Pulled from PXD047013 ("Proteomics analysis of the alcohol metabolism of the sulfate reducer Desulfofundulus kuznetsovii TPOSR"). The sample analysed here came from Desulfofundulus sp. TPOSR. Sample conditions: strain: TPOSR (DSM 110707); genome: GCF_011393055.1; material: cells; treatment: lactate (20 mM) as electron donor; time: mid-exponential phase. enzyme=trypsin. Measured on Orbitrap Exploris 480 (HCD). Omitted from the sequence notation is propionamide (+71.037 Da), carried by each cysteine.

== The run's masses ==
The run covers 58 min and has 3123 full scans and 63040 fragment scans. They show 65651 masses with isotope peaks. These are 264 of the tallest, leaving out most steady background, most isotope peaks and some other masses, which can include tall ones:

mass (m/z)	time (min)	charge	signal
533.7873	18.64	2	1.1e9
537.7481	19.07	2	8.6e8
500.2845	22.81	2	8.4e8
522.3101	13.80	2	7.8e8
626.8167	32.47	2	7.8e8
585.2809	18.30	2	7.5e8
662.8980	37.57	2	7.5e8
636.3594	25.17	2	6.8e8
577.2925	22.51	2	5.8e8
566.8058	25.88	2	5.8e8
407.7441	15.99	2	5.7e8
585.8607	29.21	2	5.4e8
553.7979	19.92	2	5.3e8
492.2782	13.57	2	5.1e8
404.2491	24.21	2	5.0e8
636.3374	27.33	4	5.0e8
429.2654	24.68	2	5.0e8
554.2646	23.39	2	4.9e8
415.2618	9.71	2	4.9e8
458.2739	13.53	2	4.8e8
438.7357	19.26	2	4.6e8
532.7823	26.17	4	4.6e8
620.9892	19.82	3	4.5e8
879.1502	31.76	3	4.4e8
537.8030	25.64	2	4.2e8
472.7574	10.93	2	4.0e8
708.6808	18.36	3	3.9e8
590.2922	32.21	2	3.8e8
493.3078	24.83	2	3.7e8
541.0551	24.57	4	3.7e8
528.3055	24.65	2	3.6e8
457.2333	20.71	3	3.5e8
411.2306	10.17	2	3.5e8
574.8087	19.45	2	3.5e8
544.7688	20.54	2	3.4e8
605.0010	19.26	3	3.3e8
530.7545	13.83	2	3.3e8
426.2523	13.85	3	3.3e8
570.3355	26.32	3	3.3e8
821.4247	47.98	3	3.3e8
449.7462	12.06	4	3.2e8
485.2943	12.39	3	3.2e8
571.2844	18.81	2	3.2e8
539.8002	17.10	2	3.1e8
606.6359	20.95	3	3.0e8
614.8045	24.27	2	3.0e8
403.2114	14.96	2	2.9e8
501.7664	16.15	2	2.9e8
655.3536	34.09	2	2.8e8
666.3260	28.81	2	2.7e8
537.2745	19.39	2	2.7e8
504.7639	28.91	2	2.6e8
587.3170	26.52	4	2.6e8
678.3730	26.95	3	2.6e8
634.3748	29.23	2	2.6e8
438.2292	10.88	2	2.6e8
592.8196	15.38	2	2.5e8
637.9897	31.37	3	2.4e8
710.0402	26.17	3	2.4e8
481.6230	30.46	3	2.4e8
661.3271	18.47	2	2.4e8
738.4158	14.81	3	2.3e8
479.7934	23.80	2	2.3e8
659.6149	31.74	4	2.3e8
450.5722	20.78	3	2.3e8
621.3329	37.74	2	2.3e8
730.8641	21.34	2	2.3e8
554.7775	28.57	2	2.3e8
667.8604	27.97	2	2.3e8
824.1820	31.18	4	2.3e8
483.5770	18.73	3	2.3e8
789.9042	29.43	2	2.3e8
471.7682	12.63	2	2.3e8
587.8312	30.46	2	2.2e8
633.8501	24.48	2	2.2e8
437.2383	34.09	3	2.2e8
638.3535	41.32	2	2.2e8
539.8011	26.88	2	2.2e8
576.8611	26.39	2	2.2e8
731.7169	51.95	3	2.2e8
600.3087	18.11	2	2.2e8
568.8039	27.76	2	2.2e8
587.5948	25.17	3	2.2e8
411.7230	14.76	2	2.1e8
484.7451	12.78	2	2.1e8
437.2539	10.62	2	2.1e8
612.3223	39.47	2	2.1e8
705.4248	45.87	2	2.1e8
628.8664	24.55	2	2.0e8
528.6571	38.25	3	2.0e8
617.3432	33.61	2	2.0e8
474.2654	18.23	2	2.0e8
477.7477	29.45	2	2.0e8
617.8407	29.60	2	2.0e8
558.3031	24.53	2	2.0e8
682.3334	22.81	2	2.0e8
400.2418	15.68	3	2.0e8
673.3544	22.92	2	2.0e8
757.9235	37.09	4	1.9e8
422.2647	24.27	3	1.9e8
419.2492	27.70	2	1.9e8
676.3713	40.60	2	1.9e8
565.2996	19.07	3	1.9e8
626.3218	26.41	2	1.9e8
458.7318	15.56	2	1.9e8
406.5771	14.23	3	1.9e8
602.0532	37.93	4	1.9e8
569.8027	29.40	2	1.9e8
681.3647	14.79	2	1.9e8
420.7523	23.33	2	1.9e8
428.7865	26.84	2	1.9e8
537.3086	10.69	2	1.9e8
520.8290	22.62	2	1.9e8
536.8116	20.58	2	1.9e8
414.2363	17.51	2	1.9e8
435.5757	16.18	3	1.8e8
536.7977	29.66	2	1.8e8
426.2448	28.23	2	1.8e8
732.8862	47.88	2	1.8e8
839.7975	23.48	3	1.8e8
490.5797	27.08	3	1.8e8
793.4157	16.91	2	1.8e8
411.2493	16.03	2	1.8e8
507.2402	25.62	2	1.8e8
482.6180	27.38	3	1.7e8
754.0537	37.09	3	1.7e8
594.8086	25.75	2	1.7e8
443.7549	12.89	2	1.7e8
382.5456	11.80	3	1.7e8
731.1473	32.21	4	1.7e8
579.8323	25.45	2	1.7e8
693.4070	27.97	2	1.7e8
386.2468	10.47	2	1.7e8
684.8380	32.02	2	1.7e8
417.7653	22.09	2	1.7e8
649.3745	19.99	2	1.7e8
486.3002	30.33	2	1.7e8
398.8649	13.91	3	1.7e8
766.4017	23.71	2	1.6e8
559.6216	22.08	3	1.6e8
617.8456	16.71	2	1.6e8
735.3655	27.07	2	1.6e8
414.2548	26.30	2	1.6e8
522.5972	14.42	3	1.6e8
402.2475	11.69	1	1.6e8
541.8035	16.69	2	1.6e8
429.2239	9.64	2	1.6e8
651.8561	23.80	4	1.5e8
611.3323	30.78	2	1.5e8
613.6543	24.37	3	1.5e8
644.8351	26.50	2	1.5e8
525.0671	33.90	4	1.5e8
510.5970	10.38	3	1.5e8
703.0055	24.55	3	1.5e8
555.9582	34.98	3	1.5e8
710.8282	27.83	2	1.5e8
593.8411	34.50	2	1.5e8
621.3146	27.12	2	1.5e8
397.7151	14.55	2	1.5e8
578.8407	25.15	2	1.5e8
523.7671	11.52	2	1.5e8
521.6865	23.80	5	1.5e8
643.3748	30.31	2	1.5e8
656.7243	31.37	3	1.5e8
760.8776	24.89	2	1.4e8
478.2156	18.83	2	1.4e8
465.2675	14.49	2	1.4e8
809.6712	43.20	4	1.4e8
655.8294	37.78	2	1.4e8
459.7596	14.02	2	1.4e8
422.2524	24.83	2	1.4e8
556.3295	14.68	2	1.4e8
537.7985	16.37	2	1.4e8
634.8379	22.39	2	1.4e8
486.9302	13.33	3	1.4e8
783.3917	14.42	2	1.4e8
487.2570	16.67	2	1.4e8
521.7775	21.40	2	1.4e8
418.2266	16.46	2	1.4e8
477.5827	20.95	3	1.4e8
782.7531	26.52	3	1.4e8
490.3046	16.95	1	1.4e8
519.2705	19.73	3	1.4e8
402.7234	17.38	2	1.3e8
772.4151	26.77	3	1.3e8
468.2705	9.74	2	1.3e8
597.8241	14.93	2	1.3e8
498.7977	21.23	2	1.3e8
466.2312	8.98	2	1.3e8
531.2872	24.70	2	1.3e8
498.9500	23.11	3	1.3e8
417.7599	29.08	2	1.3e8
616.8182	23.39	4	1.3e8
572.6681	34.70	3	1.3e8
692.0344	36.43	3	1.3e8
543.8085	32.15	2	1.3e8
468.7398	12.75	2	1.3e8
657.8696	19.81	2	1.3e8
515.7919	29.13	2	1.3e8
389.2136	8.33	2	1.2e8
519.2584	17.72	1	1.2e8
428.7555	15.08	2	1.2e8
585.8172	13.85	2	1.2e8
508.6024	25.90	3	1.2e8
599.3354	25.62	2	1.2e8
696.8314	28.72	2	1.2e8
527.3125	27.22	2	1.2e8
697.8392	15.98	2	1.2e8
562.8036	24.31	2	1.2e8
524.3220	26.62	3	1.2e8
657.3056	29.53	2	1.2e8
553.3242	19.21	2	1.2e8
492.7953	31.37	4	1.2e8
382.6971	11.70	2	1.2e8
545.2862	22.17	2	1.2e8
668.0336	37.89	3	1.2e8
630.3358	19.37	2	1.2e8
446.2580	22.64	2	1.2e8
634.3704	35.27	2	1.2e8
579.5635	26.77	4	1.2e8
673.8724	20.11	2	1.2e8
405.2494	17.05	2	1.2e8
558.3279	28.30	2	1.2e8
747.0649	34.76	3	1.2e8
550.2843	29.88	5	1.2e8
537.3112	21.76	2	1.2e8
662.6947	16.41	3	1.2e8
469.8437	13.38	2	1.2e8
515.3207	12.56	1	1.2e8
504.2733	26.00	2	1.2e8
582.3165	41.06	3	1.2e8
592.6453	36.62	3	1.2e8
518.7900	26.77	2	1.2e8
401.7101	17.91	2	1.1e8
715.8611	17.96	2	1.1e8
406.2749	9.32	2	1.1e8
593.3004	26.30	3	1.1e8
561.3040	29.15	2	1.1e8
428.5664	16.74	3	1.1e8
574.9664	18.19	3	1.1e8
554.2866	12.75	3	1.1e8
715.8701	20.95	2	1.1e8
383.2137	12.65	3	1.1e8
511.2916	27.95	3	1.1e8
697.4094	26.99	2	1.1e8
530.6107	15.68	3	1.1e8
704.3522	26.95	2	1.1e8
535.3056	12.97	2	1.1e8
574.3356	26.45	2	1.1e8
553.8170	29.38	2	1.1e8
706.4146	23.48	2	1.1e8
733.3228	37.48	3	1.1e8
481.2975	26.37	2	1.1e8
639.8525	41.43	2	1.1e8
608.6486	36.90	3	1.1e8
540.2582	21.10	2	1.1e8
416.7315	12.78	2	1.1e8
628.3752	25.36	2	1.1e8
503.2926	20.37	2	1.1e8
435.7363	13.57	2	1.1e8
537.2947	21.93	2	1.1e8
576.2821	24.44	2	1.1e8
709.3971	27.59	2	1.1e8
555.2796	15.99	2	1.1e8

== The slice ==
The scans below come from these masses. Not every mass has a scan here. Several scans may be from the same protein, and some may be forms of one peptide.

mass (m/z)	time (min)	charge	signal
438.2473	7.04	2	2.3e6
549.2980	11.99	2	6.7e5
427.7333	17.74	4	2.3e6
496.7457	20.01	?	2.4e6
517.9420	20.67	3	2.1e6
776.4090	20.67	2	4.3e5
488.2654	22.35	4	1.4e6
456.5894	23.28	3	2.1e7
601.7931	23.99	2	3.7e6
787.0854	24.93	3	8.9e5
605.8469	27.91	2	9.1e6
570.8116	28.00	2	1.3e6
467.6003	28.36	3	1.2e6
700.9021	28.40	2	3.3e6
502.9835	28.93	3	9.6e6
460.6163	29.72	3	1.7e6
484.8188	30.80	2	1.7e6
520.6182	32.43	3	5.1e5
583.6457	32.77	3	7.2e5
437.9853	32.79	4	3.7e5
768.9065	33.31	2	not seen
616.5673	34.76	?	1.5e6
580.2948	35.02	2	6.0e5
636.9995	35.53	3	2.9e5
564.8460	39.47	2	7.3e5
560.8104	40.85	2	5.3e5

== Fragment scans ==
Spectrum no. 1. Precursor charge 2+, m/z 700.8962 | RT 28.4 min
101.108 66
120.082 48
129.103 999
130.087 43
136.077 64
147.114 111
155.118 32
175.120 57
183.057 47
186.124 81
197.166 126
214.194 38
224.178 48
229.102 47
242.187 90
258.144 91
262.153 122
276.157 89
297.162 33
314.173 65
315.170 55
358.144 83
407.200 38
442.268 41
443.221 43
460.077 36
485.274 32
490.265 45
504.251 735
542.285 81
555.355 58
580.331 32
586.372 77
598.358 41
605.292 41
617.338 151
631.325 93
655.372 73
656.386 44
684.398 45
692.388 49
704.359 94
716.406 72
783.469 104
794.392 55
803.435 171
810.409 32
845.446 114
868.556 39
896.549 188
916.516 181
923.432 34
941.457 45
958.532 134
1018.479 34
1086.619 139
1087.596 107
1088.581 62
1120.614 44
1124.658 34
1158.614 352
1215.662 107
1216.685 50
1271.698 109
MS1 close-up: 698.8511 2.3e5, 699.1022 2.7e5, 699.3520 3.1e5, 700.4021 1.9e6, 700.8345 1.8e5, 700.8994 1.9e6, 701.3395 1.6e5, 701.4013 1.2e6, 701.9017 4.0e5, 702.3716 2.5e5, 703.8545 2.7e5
Ranking:
#1 GKEGLLVVDLDSR [99%]
Peak assignments:
y1+: 175.120
y2+: 262.153
y4+: 490.265
y5+: 605.292
y6+: 704.359
y7+: 803.435
y8+: 916.516
y10+: 1086.619
y11+: 1215.662
b2+: 186.124
b3+: 315.170
b5+: 485.274
b6+: 598.358
b3-H2O+: 297.162
parent-NH3++: 692.388
imm K: 101.108
Apparently also in the isolation window: KIAELEVLPMEK [z=2] - y1+ 147.114, b2+ 242.187, y2+ 276.157, y3+ 407.200, b4+ 442.268, y4+ 504.251, b5+ 555.355, y5+ 617.338, b6+ 684.398, y6+ 716.406, b7+ 783.469, y7+ 845.446, b8+ 896.549, y8+ 958.532, y10+ 1158.614, y11+ 1271.698

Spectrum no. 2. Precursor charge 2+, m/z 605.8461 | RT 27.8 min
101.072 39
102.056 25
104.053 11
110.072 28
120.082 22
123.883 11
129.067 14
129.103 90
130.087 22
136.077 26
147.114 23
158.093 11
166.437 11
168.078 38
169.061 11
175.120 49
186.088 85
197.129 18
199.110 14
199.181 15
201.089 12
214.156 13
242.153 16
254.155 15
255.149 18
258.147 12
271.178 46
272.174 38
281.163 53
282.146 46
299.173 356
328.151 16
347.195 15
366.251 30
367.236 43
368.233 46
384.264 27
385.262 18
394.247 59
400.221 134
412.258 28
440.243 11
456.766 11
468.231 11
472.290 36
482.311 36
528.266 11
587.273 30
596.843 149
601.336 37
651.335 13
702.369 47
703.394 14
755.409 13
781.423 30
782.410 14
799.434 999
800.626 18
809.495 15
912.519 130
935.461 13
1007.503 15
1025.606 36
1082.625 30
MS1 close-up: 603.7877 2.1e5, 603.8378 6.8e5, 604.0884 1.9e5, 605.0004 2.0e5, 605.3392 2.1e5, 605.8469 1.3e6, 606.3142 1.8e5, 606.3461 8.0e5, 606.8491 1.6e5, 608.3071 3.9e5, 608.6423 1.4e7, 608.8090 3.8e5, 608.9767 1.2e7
Ranking:
#1 QGLIPTESIPR [99%]
Peak assignments:
y1+: 175.120
y2+: 272.174
y3+: 385.262
y4+: 472.290
y5+: 601.336
y7+: 799.434
y7++: 400.221
y8+: 912.519
y8++: 456.766
y9+: 1025.606
y10+: 1082.625
b2+: 186.088
b3+: 299.173
b4+: 412.258
y2-NH3+: 255.149
y3-NH3+: 368.233
y7-H2O+: 781.423
y7-NH3+: 782.410
b2-H2O+: 168.078
b2-NH3+: 169.061
b3-H2O+: 281.163
b3-NH3+: 282.146
b4-H2O+: 394.247
a1+: 101.072
a2+: 158.093
a3+: 271.178
a4+: 384.264
parent-H2O++: 596.843
internal PT: 199.110
internal PTE: 328.151
internal PTESI: 528.266
imm E: 102.056

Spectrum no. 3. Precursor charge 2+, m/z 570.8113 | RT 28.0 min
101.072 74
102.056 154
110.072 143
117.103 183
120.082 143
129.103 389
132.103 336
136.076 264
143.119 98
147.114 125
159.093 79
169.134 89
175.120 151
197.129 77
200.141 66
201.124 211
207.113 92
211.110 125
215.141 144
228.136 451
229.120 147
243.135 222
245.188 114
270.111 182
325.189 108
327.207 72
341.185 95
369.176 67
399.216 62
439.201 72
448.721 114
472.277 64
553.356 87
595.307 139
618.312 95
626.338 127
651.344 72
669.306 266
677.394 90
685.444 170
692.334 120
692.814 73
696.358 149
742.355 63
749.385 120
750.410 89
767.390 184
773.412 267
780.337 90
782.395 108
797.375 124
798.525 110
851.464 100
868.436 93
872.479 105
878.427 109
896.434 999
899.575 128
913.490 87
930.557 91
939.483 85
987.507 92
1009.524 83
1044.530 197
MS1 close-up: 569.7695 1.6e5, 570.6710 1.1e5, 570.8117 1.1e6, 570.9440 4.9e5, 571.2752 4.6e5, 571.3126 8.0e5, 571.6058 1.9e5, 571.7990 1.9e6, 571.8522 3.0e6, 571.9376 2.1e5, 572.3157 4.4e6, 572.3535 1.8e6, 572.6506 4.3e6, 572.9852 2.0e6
Ranking:
#1 VQVMHTAEIL [99%]
Peak assignments:
y1+: 132.103
y2+: 245.188
y8+: 913.490
b2+: 228.136
b3+: 327.207
b5+: 595.307
b6+: 696.358
b7+: 767.390
b8+: 896.434
b8++: 448.721
b9+: 1009.524
b2-NH3+: 211.110
b7-H2O+: 749.385
b8-H2O+: 878.427
a2+: 200.141
a8+: 868.436
imm Q: 101.072
imm E: 102.056
imm H: 110.072

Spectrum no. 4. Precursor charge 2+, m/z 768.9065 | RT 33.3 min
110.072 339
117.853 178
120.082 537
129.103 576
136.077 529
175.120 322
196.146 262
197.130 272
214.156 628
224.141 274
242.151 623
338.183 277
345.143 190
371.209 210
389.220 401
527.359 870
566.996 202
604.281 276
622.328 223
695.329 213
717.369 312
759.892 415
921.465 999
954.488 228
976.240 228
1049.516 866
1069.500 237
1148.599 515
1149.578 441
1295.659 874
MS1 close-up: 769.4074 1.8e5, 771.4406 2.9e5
Ranking:
#1 QIFVQGFLHEYR [99%]
Peak assignments:
y1+: 175.120
y2+: 338.183
y4+: 604.281
y5+: 717.369
y7+: 921.465
y8+: 1049.516
y9+: 1148.599
y10+: 1295.659
b2+: 242.151
b3+: 389.220
b2-H2O+: 224.141
b3-H2O+: 371.209
a2+: 214.156
parent-H2O++: 759.892
imm H: 110.072
imm F: 120.082
imm Y: 136.077

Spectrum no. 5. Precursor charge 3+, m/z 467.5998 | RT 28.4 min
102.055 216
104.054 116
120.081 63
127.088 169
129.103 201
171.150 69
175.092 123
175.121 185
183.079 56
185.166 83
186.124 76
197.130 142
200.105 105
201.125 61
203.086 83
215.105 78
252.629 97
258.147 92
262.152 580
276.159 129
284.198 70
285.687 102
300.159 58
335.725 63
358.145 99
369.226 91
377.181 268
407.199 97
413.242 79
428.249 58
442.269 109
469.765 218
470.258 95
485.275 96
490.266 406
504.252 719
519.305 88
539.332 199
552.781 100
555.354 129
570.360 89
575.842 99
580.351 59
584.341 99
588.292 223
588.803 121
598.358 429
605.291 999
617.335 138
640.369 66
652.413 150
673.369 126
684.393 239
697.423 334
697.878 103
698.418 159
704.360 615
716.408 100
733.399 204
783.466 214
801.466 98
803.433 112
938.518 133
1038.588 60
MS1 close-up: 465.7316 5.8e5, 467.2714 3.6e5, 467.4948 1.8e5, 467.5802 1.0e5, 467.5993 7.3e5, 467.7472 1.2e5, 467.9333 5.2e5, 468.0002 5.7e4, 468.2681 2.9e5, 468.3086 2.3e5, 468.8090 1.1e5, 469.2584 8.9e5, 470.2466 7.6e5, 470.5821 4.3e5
Same neutral mass as scan 1, at another charge and at about the same time. Recurring here: that scan's b5+, b6+, y1+, y2+, y4+, y5+, y6+ and y7+.
Ranking:
#1 GKEGLLVVDLDSR [99%]
Peak assignments:
y1+: 175.121
y2+: 262.152
y3+: 377.181
y4+: 490.266
y5+: 605.291
y6+: 704.360
y7+: 803.433
b2+: 186.124
b5+: 485.275
b6+: 598.358
b7+: 697.423
b6-H2O+: 580.351
a6+: 570.360
internal GLL: 284.198
internal EGL: 300.159
internal EGLL: 413.242
internal KEGL: 428.249
imm E: 102.055
Apparently also in the isolation window: KIAELEVLPMEK [z=3] - y2+ 276.159, y3+ 407.199, b4+ 442.269, y4+ 504.252, b5+ 555.354, y5+ 617.335, b6+ 684.393, y6+ 716.408, b7+ 783.466

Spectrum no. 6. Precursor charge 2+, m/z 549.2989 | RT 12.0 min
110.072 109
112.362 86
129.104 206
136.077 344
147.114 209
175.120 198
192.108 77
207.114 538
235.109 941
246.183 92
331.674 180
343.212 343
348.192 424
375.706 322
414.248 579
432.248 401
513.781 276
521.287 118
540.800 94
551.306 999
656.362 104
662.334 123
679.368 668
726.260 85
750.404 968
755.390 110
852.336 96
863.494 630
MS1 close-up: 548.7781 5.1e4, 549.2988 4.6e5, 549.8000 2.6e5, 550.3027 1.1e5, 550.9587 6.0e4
Ranking:
#1 AYLAQHAPAR [99%]
Peak assignments:
y1+: 175.120
y3+: 343.212
y4+: 414.248
y5+: 551.306
y6+: 679.368
y7+: 750.404
y7++: 375.706
y8+: 863.494
y8++: 432.248
y9++: 513.781
b2+: 235.109
b3+: 348.192
b7+: 755.390
y6-NH3+: 662.334
y6-NH3++: 331.674
a2+: 207.114
imm H: 110.072
imm Y: 136.077

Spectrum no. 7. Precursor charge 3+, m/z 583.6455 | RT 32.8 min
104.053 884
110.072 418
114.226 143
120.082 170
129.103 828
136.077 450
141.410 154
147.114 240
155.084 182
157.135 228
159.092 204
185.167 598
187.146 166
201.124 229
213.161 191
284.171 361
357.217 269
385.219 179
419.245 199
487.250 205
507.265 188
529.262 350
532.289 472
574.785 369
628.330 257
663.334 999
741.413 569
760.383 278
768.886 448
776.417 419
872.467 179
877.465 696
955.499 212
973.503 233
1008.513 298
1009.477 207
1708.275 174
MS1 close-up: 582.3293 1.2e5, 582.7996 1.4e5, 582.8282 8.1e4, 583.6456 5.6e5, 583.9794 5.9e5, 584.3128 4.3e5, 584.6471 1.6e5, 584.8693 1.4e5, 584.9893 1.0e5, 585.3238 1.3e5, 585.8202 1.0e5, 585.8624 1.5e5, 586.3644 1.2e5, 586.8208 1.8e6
Ranking:
#1 VLKDDGIMTIMFTHK [99%]
Peak assignments:
y1+: 147.114
y2+: 284.171
y3+: 385.219
y4+: 532.289
y5+: 663.334
y6+: 776.417
y7+: 877.465
y8+: 1008.513
y13++: 768.886
b2+: 213.161
b6+: 628.330
b7+: 741.413
b8+: 872.467
b9+: 973.503
b9++: 487.250
y1-H2O+: 129.103
y13-NH3++: 760.383
b9-H2O+: 955.499
a2+: 185.167
internal LKD: 357.217
imm M: 104.053
imm H: 110.072
imm F: 120.082

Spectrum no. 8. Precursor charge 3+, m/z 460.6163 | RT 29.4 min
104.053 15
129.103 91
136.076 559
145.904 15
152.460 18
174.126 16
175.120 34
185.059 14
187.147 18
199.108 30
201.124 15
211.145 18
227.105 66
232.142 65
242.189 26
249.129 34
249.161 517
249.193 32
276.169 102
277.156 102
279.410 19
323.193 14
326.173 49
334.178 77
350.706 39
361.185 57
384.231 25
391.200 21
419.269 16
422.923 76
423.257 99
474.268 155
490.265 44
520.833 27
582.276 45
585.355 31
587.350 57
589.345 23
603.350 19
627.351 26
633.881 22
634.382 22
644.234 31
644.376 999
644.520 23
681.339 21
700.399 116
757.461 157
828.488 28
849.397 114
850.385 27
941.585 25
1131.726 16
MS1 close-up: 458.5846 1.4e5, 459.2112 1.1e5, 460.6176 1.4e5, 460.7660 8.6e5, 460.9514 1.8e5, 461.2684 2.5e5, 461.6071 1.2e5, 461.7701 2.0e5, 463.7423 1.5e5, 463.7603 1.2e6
Ranking:
#1 LPEVLKPLVDTR [90%]
Peak assignments:
y1+: 175.120
y2+: 276.169
y3+: 391.200
y4+: 490.265
y5+: 603.350
y6+: 700.399
y6++: 350.706
y7+: 828.488
y8+: 941.585
y9++: 520.833
y10++: 585.355
y11++: 633.881
y11+++: 422.923
b2+: 211.145
y11+++ iso1: 423.257
y11++ iso1: 634.382
Apparently also in the isolation window: YLGLLEGR [z=2] - y2+ 232.142, b2+ 277.156, b3+ 334.178, y3+ 361.185, y4+ 474.268, y6+ 644.376, y7+ 757.461

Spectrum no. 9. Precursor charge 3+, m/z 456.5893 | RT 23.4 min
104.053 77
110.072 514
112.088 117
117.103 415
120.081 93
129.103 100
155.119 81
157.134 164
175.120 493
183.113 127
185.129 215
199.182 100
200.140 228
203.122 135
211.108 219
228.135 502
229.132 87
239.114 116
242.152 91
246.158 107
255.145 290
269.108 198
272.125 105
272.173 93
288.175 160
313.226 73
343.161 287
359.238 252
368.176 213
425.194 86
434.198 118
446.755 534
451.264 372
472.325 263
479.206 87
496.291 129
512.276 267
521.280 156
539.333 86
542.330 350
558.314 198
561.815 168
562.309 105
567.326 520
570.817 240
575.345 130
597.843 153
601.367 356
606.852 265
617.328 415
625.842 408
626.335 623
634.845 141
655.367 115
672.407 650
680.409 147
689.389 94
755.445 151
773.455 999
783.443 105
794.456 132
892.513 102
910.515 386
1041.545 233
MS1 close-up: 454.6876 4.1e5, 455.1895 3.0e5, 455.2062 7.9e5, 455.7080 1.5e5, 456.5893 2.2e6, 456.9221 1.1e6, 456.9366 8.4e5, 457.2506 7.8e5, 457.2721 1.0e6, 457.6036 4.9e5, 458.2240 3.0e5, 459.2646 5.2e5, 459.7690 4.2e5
Compared with scan 3, this peptide measures about 227.14 Da heavier. Shared peaks include that scan's b2+. Moved by the same mass: that scan's y1+ to 359.238 (y3+ here), y2+ to 472.325 (y4+ here).
Ranking:
#1 VQVMHTAEILAR [99%]
Peak assignments:
y1+: 175.120
y2+: 246.158
y3+: 359.238
y4+: 472.325
y5+: 601.367
y6+: 672.407
y7+: 773.455
y8+: 910.515
y9+: 1041.545
y9++: 521.280
y10++: 570.817
y11++: 634.845
b2+: 228.135
y2-NH3+: 229.132
y7-H2O+: 755.445
y8-H2O+: 892.513
y8-H2O++: 446.755
y9-H2O++: 512.276
y10-H2O++: 561.815
y10-NH3++: 562.309
y11-H2O++: 625.842
y11-NH3++: 626.335
b2-NH3+: 211.108
a2+: 200.140
internal LA-CO: 157.134
internal LA: 185.129
internal HT: 239.114
internal MH: 269.108
internal VMH: 368.176
imm M: 104.053
imm H: 110.072
imm R-NH3: 112.088
Apparently also in the isolation window: REPLAINPFRR [z=3] - b4+ 496.291, b5+ 567.326, y4+ 575.345, b6+ 680.409, y5+ 689.389, b7+ 794.456

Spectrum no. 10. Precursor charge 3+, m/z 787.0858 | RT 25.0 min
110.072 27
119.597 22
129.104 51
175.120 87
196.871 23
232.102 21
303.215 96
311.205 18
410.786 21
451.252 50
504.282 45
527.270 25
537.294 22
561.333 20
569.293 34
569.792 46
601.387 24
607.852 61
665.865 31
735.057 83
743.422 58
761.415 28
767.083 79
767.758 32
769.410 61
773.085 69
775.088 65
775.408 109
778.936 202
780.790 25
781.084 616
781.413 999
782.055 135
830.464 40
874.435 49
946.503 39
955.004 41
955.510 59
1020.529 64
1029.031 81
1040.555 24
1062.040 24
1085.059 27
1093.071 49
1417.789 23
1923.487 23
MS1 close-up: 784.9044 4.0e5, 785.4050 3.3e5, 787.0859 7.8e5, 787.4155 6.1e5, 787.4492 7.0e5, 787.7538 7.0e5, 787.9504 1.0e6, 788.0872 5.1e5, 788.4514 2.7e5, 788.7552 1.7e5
Ranking:
#1 FFRPPNDRDLEALREAEKR [90%]
Peak assignments:
y1+: 175.120
y2+: 303.215
y10++: 607.852
y12++: 743.422
y16++: 955.004
b3+: 451.252
b7+: 874.435
b17++: 1029.031
b18++: 1093.071
y16-NH3++: 946.503
b16-H2O++: 955.510
b17-NH3++: 1020.529
parent-H2O+++: 781.084
parent-NH3+++: 781.413

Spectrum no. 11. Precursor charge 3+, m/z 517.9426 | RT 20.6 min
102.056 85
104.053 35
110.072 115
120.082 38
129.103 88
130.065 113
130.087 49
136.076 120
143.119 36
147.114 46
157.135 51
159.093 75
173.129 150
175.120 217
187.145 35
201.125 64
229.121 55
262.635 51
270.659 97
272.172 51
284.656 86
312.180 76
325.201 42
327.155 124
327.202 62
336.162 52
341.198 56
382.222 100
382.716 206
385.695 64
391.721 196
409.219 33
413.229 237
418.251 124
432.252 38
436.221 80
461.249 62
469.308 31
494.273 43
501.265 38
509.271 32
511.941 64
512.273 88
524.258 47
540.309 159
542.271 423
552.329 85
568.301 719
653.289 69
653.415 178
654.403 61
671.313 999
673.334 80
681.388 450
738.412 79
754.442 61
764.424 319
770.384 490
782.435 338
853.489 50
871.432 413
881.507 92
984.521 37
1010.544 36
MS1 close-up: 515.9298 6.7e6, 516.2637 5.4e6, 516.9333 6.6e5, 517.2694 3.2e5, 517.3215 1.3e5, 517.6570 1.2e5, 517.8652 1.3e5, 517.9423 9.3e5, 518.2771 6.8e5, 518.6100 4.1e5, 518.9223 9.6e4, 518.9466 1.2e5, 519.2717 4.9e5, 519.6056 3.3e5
Ranking:
#1 RPAGWLTVEETHR [99%]
Peak assignments:
y1+: 175.120
y2+: 312.180
y3+: 413.229
y4+: 542.271
y5+: 671.313
y5++: 336.162
y6+: 770.384
y6++: 385.695
y7+: 871.432
y7++: 436.221
y8+: 984.521
b3+: 325.201
b4+: 382.222
b5+: 568.301
b5++: 284.656
b6+: 681.388
b6++: 341.198
b7+: 782.435
b7++: 391.721
b8+: 881.507
b9+: 1010.544
y4-H2O+: 524.258
y4-H2O++: 262.635
y5-H2O++: 327.155
b7-H2O+: 764.424
b7-H2O++: 382.716
b8-H2O++: 432.252
a5+: 540.309
a7+: 754.442
parent-H2O+++: 511.941
parent-NH3+++: 512.273
internal TV-CO: 173.129
internal TV: 201.125
internal VE: 229.121
imm E: 102.056
imm H: 110.072
imm W: 159.093

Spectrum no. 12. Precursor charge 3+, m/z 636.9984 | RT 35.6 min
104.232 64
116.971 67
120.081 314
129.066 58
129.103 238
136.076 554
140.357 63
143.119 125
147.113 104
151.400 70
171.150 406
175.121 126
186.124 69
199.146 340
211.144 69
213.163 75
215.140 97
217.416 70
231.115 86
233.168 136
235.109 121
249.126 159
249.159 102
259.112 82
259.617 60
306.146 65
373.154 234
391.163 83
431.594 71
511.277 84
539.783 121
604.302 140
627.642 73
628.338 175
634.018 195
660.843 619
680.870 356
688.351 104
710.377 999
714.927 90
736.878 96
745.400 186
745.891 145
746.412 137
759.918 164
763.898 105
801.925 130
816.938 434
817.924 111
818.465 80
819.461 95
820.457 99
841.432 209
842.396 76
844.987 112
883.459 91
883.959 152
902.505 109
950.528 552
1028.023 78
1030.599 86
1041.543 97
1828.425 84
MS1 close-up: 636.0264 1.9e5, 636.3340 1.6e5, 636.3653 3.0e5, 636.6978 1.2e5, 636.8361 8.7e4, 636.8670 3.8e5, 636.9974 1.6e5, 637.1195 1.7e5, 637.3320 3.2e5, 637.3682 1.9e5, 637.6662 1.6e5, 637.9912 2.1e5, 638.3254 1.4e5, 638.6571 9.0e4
Ranking:
#1 EFNVVIESFRPGVMER [99%]
Peak assignments:
y1+: 175.121
y6+: 688.351
y9++: 539.783
y10++: 604.302
y11++: 660.843
y12++: 710.377
y13++: 759.918
y14++: 816.938
b3+: 391.163
b2-H2O+: 259.112
b3-H2O+: 373.154
a2+: 249.126
imm F: 120.081

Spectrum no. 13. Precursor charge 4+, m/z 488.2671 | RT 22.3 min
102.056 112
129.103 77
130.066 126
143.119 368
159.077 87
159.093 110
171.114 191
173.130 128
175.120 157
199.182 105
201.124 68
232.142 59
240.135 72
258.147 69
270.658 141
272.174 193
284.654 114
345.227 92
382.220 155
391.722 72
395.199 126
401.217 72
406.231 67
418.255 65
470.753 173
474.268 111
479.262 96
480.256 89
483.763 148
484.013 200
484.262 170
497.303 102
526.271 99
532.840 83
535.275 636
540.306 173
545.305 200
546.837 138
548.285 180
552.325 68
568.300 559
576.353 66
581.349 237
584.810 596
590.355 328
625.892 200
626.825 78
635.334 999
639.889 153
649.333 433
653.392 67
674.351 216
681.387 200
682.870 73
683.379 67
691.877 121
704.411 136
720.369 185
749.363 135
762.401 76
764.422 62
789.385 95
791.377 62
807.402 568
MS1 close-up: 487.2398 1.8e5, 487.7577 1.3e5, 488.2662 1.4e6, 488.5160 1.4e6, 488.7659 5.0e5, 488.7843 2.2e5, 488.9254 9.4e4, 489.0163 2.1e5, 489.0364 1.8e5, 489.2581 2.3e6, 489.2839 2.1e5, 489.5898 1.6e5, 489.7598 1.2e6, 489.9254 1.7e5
Compared with scan 11, the neutral mass is about 398.23 Da heavier. The peaks in common include scan 11's b4+, b5+, b5++, b6+, b7++ and y1+. Shifted by that mass, divided by the ion's charge: that scan's y5++ to 535.275 (y8++ here), y6++ to 584.810 (y9++ here), y7++ to 635.334 (y10++ here).
Ranking:
#1 RPAGWLTVEETHRLER [99%]
Peak assignments:
y1+: 175.120
y6++: 406.231
y7++: 470.753
y8++: 535.275
y9++: 584.810
y10++: 635.334
y11++: 691.877
b4+: 382.220
b5+: 568.300
b5++: 284.654
b6+: 681.387
b7++: 391.722
y8-H2O++: 526.271
y10-NH3++: 626.825
y11-H2O++: 682.870
b7-H2O+: 764.422
a5+: 540.306
a6+: 653.392
parent-H2O++++: 483.763
parent-NH3++++: 484.013
internal TV-CO: 173.130
internal TV: 201.124
internal WLT: 401.217
imm E: 102.056
imm W: 159.093
parent-NH3++++ iso1: 484.262

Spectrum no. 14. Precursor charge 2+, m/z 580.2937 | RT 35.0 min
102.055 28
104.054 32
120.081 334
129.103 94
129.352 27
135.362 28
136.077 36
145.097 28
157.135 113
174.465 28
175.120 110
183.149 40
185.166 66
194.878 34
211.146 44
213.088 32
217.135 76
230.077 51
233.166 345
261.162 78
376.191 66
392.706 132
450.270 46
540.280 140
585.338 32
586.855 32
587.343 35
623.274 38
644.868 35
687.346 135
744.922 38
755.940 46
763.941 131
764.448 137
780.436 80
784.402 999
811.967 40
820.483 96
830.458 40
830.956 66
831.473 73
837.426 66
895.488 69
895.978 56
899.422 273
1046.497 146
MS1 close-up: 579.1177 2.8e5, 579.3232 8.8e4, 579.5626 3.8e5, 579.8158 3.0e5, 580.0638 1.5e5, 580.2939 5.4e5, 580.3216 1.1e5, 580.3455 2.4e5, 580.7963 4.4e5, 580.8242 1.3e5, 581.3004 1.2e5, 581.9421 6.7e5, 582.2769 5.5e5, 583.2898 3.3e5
Ranking:
#1 IFDPFYTTR [99%]
Peak assignments:
y1+: 175.120
y4+: 540.280
y5+: 687.346
y6+: 784.402
y6++: 392.706
y7+: 899.422
y8+: 1046.497
b2+: 261.162
b3+: 376.191
a2+: 233.166
internal DP: 213.088
imm F: 120.081
imm Y: 136.077

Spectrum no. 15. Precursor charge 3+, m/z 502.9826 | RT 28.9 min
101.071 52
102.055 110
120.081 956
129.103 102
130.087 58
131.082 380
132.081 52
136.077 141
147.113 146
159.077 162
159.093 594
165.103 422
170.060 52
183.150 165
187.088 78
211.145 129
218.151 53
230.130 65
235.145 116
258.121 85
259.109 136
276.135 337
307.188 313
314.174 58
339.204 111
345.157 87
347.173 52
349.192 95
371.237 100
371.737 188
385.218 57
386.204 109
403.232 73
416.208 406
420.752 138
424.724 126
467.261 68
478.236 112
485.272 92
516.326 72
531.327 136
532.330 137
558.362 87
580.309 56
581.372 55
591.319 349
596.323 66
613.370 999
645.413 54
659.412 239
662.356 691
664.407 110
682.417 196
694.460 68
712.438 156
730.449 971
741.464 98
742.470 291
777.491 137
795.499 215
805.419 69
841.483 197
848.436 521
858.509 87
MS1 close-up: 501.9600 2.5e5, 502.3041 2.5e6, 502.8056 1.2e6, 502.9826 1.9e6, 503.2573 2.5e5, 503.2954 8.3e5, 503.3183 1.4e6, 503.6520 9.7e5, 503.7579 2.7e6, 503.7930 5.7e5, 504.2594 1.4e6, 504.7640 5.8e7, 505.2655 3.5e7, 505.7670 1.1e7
Ranking:
#1 EKLTPLLVPLQQK [90%]
Peak assignments:
y1+: 147.113
y3+: 403.232
y5+: 613.370
y5++: 307.188
y6+: 712.438
b6+: 682.417
b7+: 795.499
y1-H2O+: 129.103
y1-NH3+: 130.087
y3-H2O+: 385.218
y3-NH3+: 386.204
b6-H2O+: 664.407
b7-H2O+: 777.491
a1+: 102.055
internal PLQ: 339.204
internal PLQQ: 467.261
imm Q: 101.071

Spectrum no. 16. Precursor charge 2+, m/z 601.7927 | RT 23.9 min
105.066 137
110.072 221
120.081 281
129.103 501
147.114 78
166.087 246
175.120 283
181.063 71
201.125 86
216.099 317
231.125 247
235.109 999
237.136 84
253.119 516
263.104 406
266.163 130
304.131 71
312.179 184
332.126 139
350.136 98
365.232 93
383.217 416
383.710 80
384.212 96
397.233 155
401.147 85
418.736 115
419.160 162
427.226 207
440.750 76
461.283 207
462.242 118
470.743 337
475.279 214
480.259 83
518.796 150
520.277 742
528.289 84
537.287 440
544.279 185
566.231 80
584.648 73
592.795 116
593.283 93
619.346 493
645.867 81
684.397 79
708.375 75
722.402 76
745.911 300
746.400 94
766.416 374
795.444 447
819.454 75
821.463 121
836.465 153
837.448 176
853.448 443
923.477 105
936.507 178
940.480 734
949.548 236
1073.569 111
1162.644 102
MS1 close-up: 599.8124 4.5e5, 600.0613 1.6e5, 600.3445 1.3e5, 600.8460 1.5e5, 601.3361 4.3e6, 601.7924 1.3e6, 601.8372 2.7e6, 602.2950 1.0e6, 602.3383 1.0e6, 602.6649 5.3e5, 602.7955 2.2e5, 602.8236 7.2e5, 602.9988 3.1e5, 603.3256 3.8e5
Ranking:
#1 DFSSFVHAHR [99%]
Peak assignments:
y1+: 175.120
y2+: 312.179
y3+: 383.217
y4+: 520.277
y5+: 619.346
y6+: 766.416
y6++: 383.710
y7+: 853.448
y7++: 427.226
y8+: 940.480
y8++: 470.743
y9++: 544.279
b2+: 263.104
b3+: 350.136
b3-H2O+: 332.126
b4-H2O+: 419.160
b5-H2O+: 566.231
a2+: 235.109
parent-NH3++: 593.283
internal VH: 237.136
imm H: 110.072
imm F: 120.081

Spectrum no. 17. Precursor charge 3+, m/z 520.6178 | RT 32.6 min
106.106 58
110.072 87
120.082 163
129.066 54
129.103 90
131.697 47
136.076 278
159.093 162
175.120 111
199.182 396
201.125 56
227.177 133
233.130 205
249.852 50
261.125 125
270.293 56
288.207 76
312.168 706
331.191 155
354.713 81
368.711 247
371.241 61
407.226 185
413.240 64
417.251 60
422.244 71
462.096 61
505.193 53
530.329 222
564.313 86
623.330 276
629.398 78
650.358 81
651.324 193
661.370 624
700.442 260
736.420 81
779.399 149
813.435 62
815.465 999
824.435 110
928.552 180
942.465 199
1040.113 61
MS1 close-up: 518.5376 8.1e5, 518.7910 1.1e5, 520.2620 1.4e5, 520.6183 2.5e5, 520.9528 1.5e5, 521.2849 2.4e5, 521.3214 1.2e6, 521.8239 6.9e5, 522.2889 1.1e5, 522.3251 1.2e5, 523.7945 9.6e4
Ranking:
#1 RTLHDLYPELFR [99%]
Peak assignments:
y1+: 175.120
y4+: 564.313
y5+: 661.370
y5++: 331.191
y6+: 824.435
b3+: 371.241
b5+: 623.330
b5++: 312.168
b6+: 736.420
b6++: 368.711
imm H: 110.072
imm F: 120.082
imm Y: 136.076
Apparently also in the isolation window: ILDAVIELR [z=2] - b2+ 227.177, y2+ 288.207, b4+ 413.240, y3+ 417.251, y4+ 530.329, y5+ 629.398, y6+ 700.442, y7+ 815.465, y8+ 928.552

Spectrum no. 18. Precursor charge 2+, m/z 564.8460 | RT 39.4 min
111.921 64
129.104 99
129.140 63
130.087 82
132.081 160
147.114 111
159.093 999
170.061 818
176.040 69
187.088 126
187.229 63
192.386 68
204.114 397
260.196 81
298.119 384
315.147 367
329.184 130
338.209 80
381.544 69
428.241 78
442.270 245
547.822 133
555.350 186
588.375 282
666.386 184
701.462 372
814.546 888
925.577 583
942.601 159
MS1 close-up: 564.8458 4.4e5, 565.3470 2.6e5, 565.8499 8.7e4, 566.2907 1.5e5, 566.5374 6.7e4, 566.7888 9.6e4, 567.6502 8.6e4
Ranking:
#1 WQLLTNIIK [99%]
Peak assignments:
y1+: 147.114
y2+: 260.196
y5+: 588.375
y6+: 701.462
y7+: 814.546
y8+: 942.601
b2+: 315.147
y1-H2O+: 129.104
y1-NH3+: 130.087
y8-NH3+: 925.577
b2-NH3+: 298.119
internal LTN: 329.184
internal LLTN: 442.270
imm W: 159.093

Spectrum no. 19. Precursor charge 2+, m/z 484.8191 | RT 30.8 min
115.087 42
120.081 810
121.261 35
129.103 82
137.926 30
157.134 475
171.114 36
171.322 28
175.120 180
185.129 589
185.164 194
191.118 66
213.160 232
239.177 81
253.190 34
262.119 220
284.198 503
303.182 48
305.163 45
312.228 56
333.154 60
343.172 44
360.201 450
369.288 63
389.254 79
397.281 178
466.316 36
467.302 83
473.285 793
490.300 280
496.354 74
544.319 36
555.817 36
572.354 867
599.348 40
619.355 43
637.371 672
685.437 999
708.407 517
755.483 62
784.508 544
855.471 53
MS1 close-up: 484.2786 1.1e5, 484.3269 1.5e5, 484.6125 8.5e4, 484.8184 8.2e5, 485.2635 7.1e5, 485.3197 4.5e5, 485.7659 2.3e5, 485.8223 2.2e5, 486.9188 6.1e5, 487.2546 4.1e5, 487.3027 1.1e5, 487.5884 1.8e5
Ranking:
#1 ALVLVLGGAR [99%]
Peak assignments:
y1+: 175.120
y3+: 303.182
y4+: 360.201
y5+: 473.285
y6+: 572.354
y7+: 685.437
y8+: 784.508
b2+: 185.129
b3+: 284.198
b4+: 397.281
b5+: 496.354
y4-NH3+: 343.172
a2+: 157.134
a4+: 369.288
internal LG: 171.114
internal LV-CO: 185.164
internal LV: 213.160
internal VLV: 312.228

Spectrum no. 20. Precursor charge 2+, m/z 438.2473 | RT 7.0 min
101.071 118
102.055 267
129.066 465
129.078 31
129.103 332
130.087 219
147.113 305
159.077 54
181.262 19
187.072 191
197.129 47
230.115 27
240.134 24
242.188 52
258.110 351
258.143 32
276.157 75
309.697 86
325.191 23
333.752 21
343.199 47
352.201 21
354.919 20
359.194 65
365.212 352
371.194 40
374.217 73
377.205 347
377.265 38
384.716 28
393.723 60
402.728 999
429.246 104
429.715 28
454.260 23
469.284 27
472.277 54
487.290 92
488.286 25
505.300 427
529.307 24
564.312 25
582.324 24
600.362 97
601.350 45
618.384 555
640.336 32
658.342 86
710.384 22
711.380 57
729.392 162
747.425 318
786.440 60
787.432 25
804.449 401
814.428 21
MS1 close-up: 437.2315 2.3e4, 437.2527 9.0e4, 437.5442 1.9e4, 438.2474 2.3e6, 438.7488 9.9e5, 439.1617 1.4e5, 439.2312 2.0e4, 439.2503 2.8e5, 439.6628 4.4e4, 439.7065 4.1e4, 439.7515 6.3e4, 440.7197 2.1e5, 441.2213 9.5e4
Ranking:
#1 AGEIKTEK [99%]
Peak assignments:
y1+: 147.113
y2+: 276.157
y3+: 377.205
y4+: 505.300
y5+: 618.384
y5++: 309.697
y6+: 747.425
y6++: 374.217
y7+: 804.449
y7++: 402.728
b2+: 129.066
b3+: 258.110
b4+: 371.194
y1-H2O+: 129.103
y1-NH3+: 130.087
y2-H2O+: 258.143
y3-H2O+: 359.194
y4-H2O+: 487.290
y6-H2O++: 365.212
y7-H2O+: 786.440
y7-H2O++: 393.723
b6-H2O+: 582.324
a2+: 101.071
a3+: 230.115
a4+: 343.199
parent-H2O++: 429.246
internal GE-CO: 159.077
internal GE: 187.072
internal IK: 242.188
internal EIKT: 472.277
imm E: 102.055

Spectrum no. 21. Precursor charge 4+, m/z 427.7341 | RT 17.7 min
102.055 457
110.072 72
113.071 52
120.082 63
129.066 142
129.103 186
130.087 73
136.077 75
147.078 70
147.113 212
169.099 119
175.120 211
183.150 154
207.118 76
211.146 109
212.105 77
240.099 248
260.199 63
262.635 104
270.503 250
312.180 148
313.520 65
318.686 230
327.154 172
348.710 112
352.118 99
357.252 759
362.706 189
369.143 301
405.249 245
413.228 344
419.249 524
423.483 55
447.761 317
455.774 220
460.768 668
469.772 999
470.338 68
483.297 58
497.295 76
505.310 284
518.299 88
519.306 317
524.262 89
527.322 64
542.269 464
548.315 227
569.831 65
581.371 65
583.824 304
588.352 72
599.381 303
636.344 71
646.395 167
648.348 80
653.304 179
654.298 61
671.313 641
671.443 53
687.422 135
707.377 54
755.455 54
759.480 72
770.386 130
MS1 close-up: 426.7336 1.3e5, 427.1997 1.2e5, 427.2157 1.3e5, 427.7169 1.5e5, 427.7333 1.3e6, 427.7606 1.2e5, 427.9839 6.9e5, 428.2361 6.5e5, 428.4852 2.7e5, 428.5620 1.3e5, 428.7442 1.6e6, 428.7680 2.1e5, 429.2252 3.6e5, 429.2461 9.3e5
Relative to scan 11, the neutral mass is about 156.10 Da heavier. Shared peaks include scan 11's y1+, y2+, y3+, y4+, y5+ and y6+. Shifted by that mass, divided by the ion's charge: scan 11's b5++ to 362.706 (b6++ here), b6++ to 419.249 (b7++ here), b7++ to 469.772 (b8++ here).
Ranking:
#1 RRPAGWLTVEETHR [99%]
Peak assignments:
y1+: 175.120
y2+: 312.180
y3+: 413.228
y3++: 207.118
y4+: 542.269
y5+: 671.313
y6+: 770.386
b6++: 362.706
b7++: 419.249
b8++: 469.772
b8+++: 313.520
b9++: 519.306
b10++: 583.824
b11++: 648.348
y4-H2O+: 524.262
y4-H2O++: 262.635
y5-H2O+: 653.304
y5-NH3+: 654.298
y5-H2O++: 327.154
b6-NH3+: 707.377
b8-H2O++: 460.768
parent-NH3++++: 423.483
internal AG: 129.066
internal PA: 169.099
imm E: 102.055
imm H: 110.072

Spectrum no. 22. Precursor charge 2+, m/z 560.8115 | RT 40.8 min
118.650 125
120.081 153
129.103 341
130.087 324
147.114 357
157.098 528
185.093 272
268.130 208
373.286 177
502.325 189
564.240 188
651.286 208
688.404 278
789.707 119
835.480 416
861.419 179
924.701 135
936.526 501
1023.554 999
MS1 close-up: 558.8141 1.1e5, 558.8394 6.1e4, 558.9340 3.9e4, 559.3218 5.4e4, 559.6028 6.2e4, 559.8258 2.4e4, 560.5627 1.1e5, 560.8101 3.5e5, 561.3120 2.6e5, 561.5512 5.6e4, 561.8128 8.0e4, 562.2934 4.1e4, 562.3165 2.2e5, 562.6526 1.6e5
Ranking:
#1 PSTFWELIK [90%]
Peak assignments:
y1+: 147.114
y3+: 373.286
y4+: 502.325
y5+: 688.404
y6+: 835.480
y7+: 936.526
y8+: 1023.554
b2+: 185.093
b7+: 861.419
y1-H2O+: 129.103
y1-NH3+: 130.087
b3-H2O+: 268.130
a2+: 157.098
imm F: 120.081

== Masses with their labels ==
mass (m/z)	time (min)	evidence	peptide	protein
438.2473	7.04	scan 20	AGEIKTEK	Adenine-specific DNA methylase, contains a Zn-ribbon domain (A0A1M6CPJ4)
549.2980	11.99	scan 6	AYLAQHAPAR	Adenine-specific DNA methylase, contains a Zn-ribbon domain (A0A1M6CPJ4)
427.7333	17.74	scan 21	RRPAGWLTVEETHR	Adenosylcobinamide kinase (A0A1M6B9N3)
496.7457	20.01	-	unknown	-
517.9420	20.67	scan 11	RPAGWLTVEETHR	Adenosylcobinamide kinase (A0A1M6B9N3)
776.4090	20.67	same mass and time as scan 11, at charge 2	RPAGWLTVEETHR	Adenosylcobinamide kinase (A0A1M6B9N3)
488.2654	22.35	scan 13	RPAGWLTVEETHRLER	Adenosylcobinamide kinase (A0A1M6B9N3)
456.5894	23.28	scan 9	VQVMHTAEILAR	Iron-sulfur cluster-binding protein (A0A1M6B7J8)
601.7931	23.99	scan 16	DFSSFVHAHR	Iron-sulfur cluster-binding protein (A0A1M6B7J8)
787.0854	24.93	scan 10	FFRPPNDRDLEALREAEKR	Adenine-specific DNA methylase, contains a Zn-ribbon domain (A0A1M6CPJ4)
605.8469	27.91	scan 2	QGLIPTESIPR	Adenine-specific DNA methylase, contains a Zn-ribbon domain (A0A1M6CPJ4)
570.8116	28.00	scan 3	VQVMHTAEIL	Iron-sulfur cluster-binding protein (A0A1M6B7J8)
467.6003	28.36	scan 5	GKEGLLVVDLDSR	Predicted amidohydrolase (A0A1M6J4A2)
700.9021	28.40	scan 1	GKEGLLVVDLDSR	Predicted amidohydrolase (A0A1M6J4A2)
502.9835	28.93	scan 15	EKLTPLLVPLQQK	Iron-sulfur cluster-binding protein (A0A1M6B7J8)
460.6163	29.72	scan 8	LPEVLKPLVDTR	HD domain-containing protein (A0A1M6I0J0)
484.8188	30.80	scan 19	ALVLVLGGAR	Adenosylcobinamide kinase (A0A1M6B9N3)
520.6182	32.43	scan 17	RTLHDLYPELFR	Adenine-specific DNA methylase, contains a Zn-ribbon domain (A0A1M6CPJ4)
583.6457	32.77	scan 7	VLKDDGIMTIMFTHK	Adenine-specific DNA methylase, contains a Zn-ribbon domain (A0A1M6CPJ4)
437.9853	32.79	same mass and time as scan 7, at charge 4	VLKDDGIMTIMFTHK	Adenine-specific DNA methylase, contains a Zn-ribbon domain (A0A1M6CPJ4)
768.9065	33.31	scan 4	QIFVQGFLHEYR	histidine kinase (A0A1M6B299)
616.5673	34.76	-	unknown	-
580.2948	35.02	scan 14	IFDPFYTTR	histidine kinase (A0A1M6B299)
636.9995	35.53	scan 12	EFNVVIESFRPGVMER	Crotonobetainyl-CoA:carnitine CoA-transferase CaiB (A0A1M6BBY9)
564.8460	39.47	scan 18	WQLLTNIIK	HD domain-containing protein (A0A1M6I0J0)
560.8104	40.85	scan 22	PSTFWELIK	bpsA

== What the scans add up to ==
- Scans 2, 6, 7, 10, 17 and 20: 6 peptides of Adenine-specific DNA methylase, contains a Zn-ribbon domain (SAMN02745219_00716, A0A1M6CPJ4, Desulfofundulus thermosubterraneus). These scans cover residues 464-471, 474-492, 503-513, 698-709, 750-764 and 1036-1045 of its 1077 residues.
- Scans 3, 9, 15 and 16: 4 peptides of Iron-sulfur cluster-binding protein (SAMN02745219_00336, A0A1M6B7J8, Desulfofundulus thermosubterraneus). These scans cover residues 582-604 and 699-710 of its 718 residues.
- Scans 4 and 14: 2 peptides of histidine kinase (SAMN02745219_00278, A0A1M6B299, Desulfofundulus thermosubterraneus). These scans cover residues 116-127 and 454-462 of its 518 residues.
- Scans 8 and 18: 2 peptides of HD domain-containing protein (SAMN02745219_02159, A0A1M6I0J0, Desulfofundulus thermosubterraneus). These scans cover residues 12-23 and 147-155 of its 174 residues.
- Scans 11, 13, 19 and 21: 4 peptides of Adenosylcobinamide kinase (SAMN02745219_00359, A0A1M6B9N3, Desulfofundulus thermosubterraneus). These scans cover residues 2-11 and 52-68 of its 188 residues.